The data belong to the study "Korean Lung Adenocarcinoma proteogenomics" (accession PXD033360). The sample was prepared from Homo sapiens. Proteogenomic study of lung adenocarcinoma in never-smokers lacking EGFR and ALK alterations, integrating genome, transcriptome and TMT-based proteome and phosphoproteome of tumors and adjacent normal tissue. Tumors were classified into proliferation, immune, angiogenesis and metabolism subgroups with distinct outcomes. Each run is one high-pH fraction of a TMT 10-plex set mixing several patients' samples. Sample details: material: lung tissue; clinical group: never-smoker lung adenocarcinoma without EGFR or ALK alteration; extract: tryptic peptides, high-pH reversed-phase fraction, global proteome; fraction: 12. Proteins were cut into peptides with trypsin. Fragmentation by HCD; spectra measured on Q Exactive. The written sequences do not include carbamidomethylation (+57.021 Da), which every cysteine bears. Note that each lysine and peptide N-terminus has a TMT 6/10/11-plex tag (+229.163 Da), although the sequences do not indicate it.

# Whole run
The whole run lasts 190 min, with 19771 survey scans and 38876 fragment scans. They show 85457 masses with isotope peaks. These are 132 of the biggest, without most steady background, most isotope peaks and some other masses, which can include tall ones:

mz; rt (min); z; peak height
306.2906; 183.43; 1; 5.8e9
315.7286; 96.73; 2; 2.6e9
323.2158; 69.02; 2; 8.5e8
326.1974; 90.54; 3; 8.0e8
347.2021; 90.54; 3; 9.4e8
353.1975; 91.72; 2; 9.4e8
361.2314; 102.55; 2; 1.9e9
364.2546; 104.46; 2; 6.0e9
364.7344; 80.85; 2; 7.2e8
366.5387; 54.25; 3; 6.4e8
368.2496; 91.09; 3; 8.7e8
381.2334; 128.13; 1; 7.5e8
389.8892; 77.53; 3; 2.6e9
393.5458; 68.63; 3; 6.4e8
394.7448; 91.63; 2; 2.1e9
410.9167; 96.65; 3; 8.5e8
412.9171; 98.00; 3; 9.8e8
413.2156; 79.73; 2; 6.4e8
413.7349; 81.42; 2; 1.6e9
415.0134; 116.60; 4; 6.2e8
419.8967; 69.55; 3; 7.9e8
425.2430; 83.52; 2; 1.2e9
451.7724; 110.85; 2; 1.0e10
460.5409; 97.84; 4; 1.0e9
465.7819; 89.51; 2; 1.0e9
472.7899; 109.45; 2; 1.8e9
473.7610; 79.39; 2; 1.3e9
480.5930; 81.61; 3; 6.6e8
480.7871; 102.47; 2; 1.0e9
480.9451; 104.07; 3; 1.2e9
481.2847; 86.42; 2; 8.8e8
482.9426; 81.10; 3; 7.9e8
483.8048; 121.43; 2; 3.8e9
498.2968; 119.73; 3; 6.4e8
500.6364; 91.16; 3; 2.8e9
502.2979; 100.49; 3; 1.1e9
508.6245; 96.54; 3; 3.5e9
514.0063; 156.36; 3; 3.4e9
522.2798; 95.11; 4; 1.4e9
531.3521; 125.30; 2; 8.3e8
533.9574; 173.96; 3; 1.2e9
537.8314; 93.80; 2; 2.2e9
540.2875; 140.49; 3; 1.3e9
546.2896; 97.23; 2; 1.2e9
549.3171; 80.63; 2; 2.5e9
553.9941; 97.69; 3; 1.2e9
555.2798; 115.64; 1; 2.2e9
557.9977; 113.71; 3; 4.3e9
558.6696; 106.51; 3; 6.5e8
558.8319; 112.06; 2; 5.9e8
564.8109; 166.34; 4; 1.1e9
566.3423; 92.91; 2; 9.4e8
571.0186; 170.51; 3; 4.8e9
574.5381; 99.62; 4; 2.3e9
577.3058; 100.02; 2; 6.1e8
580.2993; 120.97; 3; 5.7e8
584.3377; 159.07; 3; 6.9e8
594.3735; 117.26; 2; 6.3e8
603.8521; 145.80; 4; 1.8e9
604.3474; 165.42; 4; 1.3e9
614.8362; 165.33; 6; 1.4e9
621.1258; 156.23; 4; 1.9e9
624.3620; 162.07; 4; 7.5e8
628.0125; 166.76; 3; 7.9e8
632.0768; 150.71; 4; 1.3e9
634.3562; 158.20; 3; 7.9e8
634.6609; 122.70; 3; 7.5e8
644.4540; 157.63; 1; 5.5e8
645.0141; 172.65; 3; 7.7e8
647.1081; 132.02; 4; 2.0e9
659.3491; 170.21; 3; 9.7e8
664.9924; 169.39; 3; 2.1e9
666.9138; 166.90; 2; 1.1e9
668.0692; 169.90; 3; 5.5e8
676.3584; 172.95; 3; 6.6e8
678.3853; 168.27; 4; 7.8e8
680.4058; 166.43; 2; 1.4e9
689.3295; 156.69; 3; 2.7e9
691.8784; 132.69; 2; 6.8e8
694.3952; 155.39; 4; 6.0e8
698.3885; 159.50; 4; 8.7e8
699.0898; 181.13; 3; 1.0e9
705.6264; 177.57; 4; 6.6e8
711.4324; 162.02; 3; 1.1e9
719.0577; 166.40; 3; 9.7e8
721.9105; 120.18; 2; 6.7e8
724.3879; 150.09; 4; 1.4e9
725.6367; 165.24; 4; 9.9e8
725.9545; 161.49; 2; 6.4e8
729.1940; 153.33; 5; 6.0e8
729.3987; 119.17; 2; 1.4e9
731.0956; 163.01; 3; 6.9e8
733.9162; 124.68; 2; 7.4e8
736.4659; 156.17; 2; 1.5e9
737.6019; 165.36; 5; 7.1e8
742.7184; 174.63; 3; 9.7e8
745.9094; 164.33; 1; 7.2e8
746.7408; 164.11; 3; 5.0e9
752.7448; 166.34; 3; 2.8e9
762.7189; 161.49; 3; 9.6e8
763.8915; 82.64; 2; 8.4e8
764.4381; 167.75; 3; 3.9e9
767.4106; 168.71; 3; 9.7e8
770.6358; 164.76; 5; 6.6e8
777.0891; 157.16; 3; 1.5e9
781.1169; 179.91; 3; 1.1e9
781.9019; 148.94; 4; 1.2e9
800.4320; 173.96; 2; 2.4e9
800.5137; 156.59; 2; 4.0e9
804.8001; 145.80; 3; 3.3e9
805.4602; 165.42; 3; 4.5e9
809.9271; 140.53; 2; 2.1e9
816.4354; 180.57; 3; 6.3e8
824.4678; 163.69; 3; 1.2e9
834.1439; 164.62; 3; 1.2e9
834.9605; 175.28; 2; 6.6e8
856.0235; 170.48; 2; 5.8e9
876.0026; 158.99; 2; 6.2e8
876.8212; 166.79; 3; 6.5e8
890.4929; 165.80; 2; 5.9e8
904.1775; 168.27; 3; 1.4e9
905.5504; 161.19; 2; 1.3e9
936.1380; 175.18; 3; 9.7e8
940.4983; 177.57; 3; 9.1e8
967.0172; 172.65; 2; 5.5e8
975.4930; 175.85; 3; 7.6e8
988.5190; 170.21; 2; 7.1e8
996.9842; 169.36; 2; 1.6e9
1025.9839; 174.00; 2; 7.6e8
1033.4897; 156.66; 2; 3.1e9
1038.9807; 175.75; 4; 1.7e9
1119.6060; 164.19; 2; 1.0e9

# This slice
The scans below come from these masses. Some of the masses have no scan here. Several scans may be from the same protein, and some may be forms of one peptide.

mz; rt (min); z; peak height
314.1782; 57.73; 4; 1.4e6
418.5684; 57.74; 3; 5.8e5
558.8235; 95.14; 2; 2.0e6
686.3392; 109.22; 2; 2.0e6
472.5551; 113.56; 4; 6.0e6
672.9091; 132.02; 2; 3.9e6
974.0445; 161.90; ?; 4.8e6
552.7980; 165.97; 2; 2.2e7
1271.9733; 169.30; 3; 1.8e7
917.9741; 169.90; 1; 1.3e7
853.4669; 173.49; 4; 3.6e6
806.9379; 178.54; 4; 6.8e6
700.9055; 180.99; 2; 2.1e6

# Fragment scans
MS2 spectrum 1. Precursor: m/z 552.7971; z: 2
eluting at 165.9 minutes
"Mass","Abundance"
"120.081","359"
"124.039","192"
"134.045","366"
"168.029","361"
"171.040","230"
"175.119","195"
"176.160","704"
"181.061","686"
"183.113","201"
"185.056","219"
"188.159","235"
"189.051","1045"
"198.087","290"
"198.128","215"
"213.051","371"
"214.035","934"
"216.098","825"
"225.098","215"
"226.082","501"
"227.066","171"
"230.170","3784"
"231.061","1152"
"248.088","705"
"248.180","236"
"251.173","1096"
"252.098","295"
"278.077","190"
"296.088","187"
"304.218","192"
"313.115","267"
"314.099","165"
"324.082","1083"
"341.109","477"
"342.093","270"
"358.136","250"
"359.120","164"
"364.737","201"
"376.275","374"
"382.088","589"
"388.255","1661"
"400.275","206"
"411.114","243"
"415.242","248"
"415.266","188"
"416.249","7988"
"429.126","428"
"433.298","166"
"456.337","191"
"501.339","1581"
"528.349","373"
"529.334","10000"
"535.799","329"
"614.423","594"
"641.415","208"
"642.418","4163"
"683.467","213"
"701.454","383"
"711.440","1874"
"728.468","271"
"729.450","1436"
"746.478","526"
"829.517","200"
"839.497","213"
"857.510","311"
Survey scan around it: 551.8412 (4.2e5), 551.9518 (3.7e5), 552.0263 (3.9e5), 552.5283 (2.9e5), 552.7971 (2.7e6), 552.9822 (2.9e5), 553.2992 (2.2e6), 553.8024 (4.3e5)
Assigned peaks:
134.045 y1
248.088 y2
416.249 b1
529.334 b2
642.418 b3
729.450 b4
857.510 b5
231.061 y2-17
358.136 y3-18
359.120 y3-17
711.440 b4-18
839.497 b5-18
388.255 a1
501.339 a2
614.423 a3
701.454 a4
829.517 a5
198.087 int. SQ-18
216.098 int. SQ
230.170 tag ion
Proposed sequence: WILSQND [99%]
From: Polypeptide N-acetylgalactosaminyltransferase 3 (GALNT3, Q14435)

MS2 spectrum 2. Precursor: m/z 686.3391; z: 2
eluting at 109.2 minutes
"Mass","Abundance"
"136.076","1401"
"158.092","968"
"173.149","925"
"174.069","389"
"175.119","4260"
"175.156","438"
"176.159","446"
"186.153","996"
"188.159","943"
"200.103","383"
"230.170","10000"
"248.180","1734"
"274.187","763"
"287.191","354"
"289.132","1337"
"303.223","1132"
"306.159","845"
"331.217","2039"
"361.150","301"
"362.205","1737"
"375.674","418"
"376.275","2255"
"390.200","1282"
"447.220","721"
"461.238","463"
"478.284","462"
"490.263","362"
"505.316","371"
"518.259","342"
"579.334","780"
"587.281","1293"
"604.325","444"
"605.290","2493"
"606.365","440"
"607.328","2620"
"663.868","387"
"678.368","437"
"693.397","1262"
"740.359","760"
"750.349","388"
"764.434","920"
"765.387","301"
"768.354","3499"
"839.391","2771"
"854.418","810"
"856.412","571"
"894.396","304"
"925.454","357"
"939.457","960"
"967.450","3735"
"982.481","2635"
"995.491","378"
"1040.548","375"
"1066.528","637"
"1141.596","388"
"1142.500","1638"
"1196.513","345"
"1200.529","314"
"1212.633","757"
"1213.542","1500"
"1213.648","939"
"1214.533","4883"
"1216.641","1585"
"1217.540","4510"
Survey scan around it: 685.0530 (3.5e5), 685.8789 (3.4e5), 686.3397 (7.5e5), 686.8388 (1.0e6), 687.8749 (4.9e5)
Assigned peaks:
175.119 y1
306.159 y2
604.325 y5
854.418 y7
925.454 y8
982.481 y9
390.200 b1
447.220 b2
518.259 b3
605.290 b4
768.354 b5
839.391 b6
967.450 b7
1066.528 b8
158.092 y1-17
289.132 y2-17
587.281 b4-18
750.349 b5-18
362.205 a1
490.263 a3
740.359 a5
939.457 a7
136.076 immonium Y
230.170 tag ion
Proposed sequence: CGASYAQVMR [99%]
From: Thioredoxin reductase 2, mitochondrial (TXNRD2, Q9NNW7)

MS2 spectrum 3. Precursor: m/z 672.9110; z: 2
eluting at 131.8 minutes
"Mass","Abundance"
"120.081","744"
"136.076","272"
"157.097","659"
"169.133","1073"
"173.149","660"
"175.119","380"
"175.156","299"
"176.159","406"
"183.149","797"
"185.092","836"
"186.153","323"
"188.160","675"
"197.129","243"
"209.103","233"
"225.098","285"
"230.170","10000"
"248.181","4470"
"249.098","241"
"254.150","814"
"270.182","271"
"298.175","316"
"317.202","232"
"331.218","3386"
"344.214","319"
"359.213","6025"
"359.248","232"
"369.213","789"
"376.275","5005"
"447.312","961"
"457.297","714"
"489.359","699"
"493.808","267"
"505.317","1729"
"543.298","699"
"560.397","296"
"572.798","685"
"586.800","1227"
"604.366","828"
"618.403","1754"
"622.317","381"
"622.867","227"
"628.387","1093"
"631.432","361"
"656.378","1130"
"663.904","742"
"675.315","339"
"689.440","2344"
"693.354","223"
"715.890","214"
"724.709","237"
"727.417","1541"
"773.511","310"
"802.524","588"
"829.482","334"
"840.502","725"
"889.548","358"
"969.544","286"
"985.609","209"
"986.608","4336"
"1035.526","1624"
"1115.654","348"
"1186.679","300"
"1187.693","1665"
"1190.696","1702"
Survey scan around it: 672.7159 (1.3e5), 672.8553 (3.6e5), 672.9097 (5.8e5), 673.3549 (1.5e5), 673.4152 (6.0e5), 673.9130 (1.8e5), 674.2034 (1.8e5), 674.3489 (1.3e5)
Assigned peaks:
376.275 y1
505.317 y2
618.403 y3
689.440 y4
802.524 y5
889.548 y6
986.608 y7
493.808 y7^2
359.213 b1
543.298 b3
656.378 b4
727.417 b5
840.502 b6
969.544 b7
359.248 y1-17
331.218 a1
628.387 a4
663.904 parent-18^2
157.097 int. PS-28
185.092 int. PS
298.175 int. PSI
369.213 int. PSIA
230.170 tag ion
Proposed sequence: EPSIALEK [99%]
From: TBC1 domain family member 13 (TBC1D13, Q9NVG8)

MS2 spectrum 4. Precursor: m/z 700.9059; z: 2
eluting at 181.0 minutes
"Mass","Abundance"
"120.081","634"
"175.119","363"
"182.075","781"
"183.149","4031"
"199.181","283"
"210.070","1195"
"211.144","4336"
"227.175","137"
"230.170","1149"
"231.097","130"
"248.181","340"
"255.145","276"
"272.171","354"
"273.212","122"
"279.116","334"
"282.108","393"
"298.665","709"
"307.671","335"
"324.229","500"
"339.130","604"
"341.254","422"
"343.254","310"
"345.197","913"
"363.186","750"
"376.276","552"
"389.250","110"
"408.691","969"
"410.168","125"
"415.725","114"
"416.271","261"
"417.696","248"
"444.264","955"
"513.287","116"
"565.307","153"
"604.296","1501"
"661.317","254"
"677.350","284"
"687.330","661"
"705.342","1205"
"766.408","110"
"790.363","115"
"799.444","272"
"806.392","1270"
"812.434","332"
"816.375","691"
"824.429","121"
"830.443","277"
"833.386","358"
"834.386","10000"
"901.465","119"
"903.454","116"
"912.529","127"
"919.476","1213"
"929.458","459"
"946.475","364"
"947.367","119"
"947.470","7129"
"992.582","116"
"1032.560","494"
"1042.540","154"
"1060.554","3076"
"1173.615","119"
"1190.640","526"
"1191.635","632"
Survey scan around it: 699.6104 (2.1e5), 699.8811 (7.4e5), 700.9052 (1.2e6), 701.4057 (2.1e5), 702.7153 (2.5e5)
Assigned peaks: -
Proposed sequence: not identified

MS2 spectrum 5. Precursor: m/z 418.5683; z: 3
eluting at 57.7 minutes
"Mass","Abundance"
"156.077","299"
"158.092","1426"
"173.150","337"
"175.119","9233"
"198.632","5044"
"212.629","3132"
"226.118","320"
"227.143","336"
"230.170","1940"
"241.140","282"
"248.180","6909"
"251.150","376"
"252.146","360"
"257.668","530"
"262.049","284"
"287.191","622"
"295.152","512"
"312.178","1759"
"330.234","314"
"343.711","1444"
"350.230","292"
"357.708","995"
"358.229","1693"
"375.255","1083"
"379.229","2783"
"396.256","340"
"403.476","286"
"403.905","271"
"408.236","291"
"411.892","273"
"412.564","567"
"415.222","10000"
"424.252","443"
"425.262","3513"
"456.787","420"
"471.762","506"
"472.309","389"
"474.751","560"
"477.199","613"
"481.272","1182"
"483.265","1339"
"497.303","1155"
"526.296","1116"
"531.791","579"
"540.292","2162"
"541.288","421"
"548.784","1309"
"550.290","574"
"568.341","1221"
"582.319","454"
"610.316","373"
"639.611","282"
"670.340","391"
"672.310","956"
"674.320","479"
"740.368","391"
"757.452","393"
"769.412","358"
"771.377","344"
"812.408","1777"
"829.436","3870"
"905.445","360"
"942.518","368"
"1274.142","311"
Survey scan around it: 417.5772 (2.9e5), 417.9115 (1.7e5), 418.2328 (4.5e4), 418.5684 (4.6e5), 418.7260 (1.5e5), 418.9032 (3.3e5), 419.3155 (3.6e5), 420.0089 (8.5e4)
Assigned peaks:
175.119 y1
312.178 y2
425.262 y3
540.292 y4
740.368 y6
358.229 b1
257.668 b2^2
357.708 b4^2
829.436 b5
415.222 b5^2
942.518 b6
471.762 b6^2
158.092 y1-17
295.152 y2-17
408.236 y3-17
497.303 b2-17
568.341 b3-17
812.408 b5-17
330.234 a1
412.564 parent-18^3
251.150 int. IH
230.170 tag ion
Proposed sequence: QRAEDIHR [99%]
From: Lipopolysaccharide-responsive and beige-like anchor protein (LRBA, P50851)

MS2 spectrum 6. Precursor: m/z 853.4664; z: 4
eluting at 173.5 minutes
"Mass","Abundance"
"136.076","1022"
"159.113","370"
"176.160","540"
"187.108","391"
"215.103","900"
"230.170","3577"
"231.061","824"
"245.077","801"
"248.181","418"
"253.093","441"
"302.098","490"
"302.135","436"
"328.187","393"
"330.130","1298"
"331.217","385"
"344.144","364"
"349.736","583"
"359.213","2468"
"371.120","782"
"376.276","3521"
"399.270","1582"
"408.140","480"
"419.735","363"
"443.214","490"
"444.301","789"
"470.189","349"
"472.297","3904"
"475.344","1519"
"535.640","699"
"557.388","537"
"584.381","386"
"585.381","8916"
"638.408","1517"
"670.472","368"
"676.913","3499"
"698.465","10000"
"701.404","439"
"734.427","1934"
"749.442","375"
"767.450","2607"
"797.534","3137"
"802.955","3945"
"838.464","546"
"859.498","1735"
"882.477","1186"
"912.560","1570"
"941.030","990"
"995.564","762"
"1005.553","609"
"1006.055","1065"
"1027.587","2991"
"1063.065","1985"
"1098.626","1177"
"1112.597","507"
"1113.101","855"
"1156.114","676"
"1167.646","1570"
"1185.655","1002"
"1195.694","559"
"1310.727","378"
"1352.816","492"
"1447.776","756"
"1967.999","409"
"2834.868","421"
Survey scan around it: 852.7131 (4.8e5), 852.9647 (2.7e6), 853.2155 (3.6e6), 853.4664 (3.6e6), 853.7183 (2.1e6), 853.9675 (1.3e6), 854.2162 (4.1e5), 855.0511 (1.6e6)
Assigned peaks:
376.276 y1
475.344 y2
638.408 y3
767.450 y4
882.477 y5
995.564 y6
1352.816 y7
676.913 y7^2
734.427 y8^2
802.955 y9^2
535.640 y9^3
859.498 y10^2
941.030 y11^2
1005.553 y12^2
1063.065 y13^2
1112.597 y14^2
1156.114 y15^2
359.213 b1
472.297 b2
585.381 b3
698.465 b4
797.534 b5
912.560 b6
1027.587 b7
1098.626 b8
1185.655 b9
749.442 y4-18
1167.646 b9-18
331.217 a1
444.301 a2
557.388 a3
670.472 a4
159.113 int. SV-28
187.108 int. SV
215.103 int. VD
231.061 int. DD
245.077 int. DE
253.093 int. HD
302.098 int. DDA
302.135 int. SVD
328.187 int. LVD
330.130 int. VDD
344.144 int. VDE
408.140 int. DEY
443.214 int. LVDD
701.404 int. DKLD
136.076 immonium Y
230.170 tag ion
1006.055 y12^2 isotope
1113.101 y14^2 isotope
Proposed sequence: EIILVDDASVDEYLHDKLDEYVK via the M+2 peak [99%]
From: Polypeptide N-acetylgalactosaminyltransferase 3 (GALNT3, Q14435)

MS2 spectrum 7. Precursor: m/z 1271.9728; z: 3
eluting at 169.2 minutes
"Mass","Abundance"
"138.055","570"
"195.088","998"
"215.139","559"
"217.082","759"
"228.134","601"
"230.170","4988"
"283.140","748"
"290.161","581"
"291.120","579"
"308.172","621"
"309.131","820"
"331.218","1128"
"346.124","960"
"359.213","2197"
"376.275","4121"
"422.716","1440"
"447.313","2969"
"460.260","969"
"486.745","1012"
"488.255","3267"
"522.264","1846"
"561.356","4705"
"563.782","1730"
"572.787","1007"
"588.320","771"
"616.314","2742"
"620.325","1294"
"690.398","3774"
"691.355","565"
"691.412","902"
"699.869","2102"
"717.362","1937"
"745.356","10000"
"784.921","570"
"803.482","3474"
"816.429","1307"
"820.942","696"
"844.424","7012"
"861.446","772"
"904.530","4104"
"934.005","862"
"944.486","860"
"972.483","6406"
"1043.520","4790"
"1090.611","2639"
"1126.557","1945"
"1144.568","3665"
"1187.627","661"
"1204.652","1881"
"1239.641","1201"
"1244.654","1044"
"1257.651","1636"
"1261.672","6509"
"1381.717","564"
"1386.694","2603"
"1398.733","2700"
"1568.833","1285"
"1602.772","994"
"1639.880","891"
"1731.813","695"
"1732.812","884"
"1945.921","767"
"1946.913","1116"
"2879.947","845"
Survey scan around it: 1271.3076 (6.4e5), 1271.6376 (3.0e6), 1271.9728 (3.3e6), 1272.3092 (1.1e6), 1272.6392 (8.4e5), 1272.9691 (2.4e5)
Assigned peaks:
376.275 y1
447.313 y2
561.356 y3
690.398 y4
803.482 y5
904.530 y6
1090.611 y7
1204.652 y8
1261.672 y9
1398.733 y10
699.869 y10^2
1568.833 y12
784.921 y12^2
1639.880 y13
934.005 y15^2
359.213 b1
488.255 b2
616.314 b3
745.356 b4
844.424 b5
972.483 b6
1043.520 b7
1144.568 b8
1257.651 b9
1386.694 b10
1602.772 b12
1731.813 b13
1945.921 b15
1187.627 y8-17
1244.654 y9-17
1381.717 y10-17
691.355 y10-17^2
1126.557 b8-18
1239.641 b9-18
331.218 a1
460.260 a2
588.320 a3
717.362 a4
816.429 a5
944.486 a6
195.088 int. HG
215.139 int. TL
217.082 int. ES
228.134 int. VQ
308.172 int. GLH
309.131 int. HGN
346.124 int. ESE
230.170 tag ion
1732.812 b13 isotope
1946.913 b15 isotope
Proposed sequence: EEQEVQATLESEEVDLNAGLHGNWTLENAK via the M+2 peak [98%]
From: ATP-dependent RNA helicase A (DHX9, Q08211)

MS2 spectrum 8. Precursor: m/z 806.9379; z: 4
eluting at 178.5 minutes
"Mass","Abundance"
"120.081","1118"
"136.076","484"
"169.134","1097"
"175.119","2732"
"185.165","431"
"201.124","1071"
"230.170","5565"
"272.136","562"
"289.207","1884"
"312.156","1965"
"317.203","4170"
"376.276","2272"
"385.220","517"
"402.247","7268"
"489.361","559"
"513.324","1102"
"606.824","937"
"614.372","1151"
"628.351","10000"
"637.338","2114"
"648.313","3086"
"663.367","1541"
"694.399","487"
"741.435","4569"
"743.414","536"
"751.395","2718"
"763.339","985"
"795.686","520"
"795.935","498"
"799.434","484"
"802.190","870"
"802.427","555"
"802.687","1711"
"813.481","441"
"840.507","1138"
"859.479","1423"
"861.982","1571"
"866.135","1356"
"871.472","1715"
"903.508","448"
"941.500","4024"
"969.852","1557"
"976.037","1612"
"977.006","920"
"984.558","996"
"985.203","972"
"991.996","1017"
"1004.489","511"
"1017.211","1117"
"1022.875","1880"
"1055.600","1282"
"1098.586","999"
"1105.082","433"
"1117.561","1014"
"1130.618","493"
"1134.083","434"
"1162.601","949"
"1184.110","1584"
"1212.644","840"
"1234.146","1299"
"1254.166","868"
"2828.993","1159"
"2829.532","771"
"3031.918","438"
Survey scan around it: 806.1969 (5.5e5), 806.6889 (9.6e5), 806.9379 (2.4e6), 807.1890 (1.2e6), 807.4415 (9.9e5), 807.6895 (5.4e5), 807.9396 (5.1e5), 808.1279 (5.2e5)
Assigned peaks:
175.119 y1
402.247 y3
648.313 y5
763.339 y6
1004.489 y8
1117.561 y9
637.338 y10^2
751.395 y12^2
866.135 y23^3
969.852 y26^3
317.203 b1
513.324 b3
628.351 b4
741.435 b5
840.507 b6
1055.600 b9
861.982 b15^2
976.037 b17^2
859.479 b22^3
941.500 b24^3
1017.211 b26^3
272.136 y2-17
385.220 y3-17
1105.082 y19-17^2
1184.110 y21-17^2
289.207 a1
802.190 parent-18^4
802.427 parent-17^4
201.124 int. VT
312.156 int. PVD
230.170 tag ion
Proposed sequence: SPVDIVTGGISPVRDLDRLLQDMDINR via the M+1 peak [99%]
From: Lipopolysaccharide-responsive and beige-like anchor protein (LRBA, P50851)

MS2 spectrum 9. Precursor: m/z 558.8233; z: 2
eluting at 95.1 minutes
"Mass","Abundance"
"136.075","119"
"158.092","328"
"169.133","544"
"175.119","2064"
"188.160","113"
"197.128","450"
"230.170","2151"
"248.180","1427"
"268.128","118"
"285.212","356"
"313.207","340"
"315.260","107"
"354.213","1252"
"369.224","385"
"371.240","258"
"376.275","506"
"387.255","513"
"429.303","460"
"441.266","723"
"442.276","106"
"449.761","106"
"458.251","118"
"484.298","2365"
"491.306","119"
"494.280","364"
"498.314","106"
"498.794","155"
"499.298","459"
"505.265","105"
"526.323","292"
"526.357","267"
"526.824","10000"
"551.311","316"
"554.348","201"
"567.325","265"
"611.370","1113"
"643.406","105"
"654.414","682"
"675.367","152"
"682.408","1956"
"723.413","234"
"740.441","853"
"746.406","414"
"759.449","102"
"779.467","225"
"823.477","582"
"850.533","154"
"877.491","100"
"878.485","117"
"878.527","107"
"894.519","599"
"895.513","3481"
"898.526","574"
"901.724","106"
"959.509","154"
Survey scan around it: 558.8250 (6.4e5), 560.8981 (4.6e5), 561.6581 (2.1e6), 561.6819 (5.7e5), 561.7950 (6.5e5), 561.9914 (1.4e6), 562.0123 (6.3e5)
Assigned peaks:
175.119 y1
371.240 y3
442.276 y4
499.298 y5
740.441 y7
505.265 b2
675.367 b4
746.406 b5
158.092 y1-17
354.213 y3-17
723.413 y7-17
441.266 b2-64
554.348 b3-64
611.370 b4-64
682.408 b5-64
878.527 b7-64
526.824 parent-64^2
230.170 tag ion
Proposed sequence: M[+15.9949]QIGAPVR [99%]
From: Polypeptide N-acetylgalactosaminyltransferase 3 (GALNT3, Q14435)

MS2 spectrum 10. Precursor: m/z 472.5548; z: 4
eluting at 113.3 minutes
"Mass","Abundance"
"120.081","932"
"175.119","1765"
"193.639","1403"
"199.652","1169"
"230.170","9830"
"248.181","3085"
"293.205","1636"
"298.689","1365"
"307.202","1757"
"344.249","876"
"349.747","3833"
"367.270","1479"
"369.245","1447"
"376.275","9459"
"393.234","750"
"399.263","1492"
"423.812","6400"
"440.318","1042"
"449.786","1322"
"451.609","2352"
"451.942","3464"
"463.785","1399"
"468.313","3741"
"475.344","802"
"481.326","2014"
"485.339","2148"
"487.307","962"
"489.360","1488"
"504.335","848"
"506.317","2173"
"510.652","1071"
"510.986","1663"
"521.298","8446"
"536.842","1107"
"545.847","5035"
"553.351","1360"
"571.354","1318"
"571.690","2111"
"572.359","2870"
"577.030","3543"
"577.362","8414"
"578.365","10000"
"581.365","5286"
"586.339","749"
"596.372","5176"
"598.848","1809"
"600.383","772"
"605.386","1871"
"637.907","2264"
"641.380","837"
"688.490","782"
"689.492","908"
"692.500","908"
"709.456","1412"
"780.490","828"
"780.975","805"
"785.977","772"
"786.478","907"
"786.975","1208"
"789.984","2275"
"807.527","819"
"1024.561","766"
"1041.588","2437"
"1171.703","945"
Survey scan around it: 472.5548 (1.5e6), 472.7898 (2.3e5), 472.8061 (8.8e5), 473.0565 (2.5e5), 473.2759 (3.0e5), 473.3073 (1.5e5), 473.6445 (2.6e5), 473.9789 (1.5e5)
Assigned peaks:
376.275 y1
367.270 y2^2
423.812 y3^2
481.326 y4^2
545.847 y5^2
581.365 y6^2
637.907 y7^2
193.639 b1^2
485.339 b2
307.202 b3^2
399.263 b5^2
463.785 b6^2
1041.588 b7
521.298 b7^2
536.842 y5-18^2
572.359 y6-18^2
468.313 b2-17
596.372 b3-17
298.689 b3-17^2
709.456 b4-17
780.490 b5-17
1024.561 b7-17
230.170 tag ion
Proposed sequence: RVQLAEDLKK [99%]
From: Dynamin-like GTPase OPA1, mitochondrial (OPA1, O60313)

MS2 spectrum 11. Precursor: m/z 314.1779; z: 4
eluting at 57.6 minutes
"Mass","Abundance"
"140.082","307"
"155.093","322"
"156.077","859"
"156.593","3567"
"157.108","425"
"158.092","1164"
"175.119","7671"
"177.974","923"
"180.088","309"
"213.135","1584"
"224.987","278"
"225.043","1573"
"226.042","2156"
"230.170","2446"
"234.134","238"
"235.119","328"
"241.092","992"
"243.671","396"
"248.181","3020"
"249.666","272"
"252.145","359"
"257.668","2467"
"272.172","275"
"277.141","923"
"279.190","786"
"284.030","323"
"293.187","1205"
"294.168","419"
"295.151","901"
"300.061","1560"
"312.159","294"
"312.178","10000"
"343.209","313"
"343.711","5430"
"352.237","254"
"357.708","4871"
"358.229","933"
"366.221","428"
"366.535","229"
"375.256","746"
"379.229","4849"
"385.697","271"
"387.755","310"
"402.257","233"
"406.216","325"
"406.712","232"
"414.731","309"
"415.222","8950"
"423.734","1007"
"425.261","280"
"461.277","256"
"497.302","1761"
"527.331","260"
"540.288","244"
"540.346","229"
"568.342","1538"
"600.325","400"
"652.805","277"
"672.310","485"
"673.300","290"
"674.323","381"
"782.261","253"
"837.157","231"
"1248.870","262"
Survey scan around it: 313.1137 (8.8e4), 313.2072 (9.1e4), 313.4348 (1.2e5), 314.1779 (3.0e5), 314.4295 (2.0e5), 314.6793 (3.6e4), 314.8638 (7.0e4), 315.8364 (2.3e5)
Same neutral mass as scan 5, at another charge and at about the same time. The peaks in common include scan 5's b1, b2^2, b4^2, b5^2, y1, y2, y3 and y4.
Assigned peaks:
175.119 y1
312.178 y2
156.593 y2^2
425.261 y3
213.135 y3^2
540.288 y4
358.229 b1
257.668 b2^2
293.187 b3^2
357.708 b4^2
415.222 b5^2
157.108 y1-18
158.092 y1-17
294.168 y2-18
295.151 y2-17
497.302 b2-17
568.342 b3-17
406.216 b5-18^2
406.712 b5-17^2
230.170 tag ion
Proposed sequence: QRAEDIHR [99%]
From: Lipopolysaccharide-responsive and beige-like anchor protein (LRBA, P50851)

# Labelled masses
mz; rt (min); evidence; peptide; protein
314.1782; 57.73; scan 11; QRAEDIHR; LRBA
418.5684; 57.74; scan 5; QRAEDIHR; LRBA
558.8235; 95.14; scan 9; M[+15.9949]QIGAPVR; GALNT3
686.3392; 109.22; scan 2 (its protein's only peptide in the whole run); CGASYAQVMR; TXNRD2 (rests on one peptide)
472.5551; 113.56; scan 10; RVQLAEDLKK; OPA1
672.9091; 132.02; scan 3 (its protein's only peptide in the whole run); EPSIALEK; TBC1D13 (rests on one peptide)
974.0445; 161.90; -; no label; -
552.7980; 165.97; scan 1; WILSQND; GALNT3
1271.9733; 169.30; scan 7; EEQEVQATLESEEVDLNAGLHGNWTLENAK via the M+2 peak; DHX9
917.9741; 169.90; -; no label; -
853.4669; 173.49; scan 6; EIILVDDASVDEYLHDKLDEYVK via the M+2 peak; GALNT3
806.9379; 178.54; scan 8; SPVDIVTGGISPVRDLDRLLQDMDINR via the M+1 peak; LRBA
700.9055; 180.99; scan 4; no label; -

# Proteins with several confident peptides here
- Scans 1, 6 and 9: 3 peptides of Polypeptide N-acetylgalactosaminyltransferase 3 (GALNT3, Q14435). These scans cover residues 80-87, 219-241 and 627-633 of its 633 residues.
- Scans 5, 8 and 11: 2 peptides of Lipopolysaccharide-responsive and beige-like anchor protein (LRBA, P50851). These scans cover residues 1488-1514 and 1906-1913 of its 2863 residues.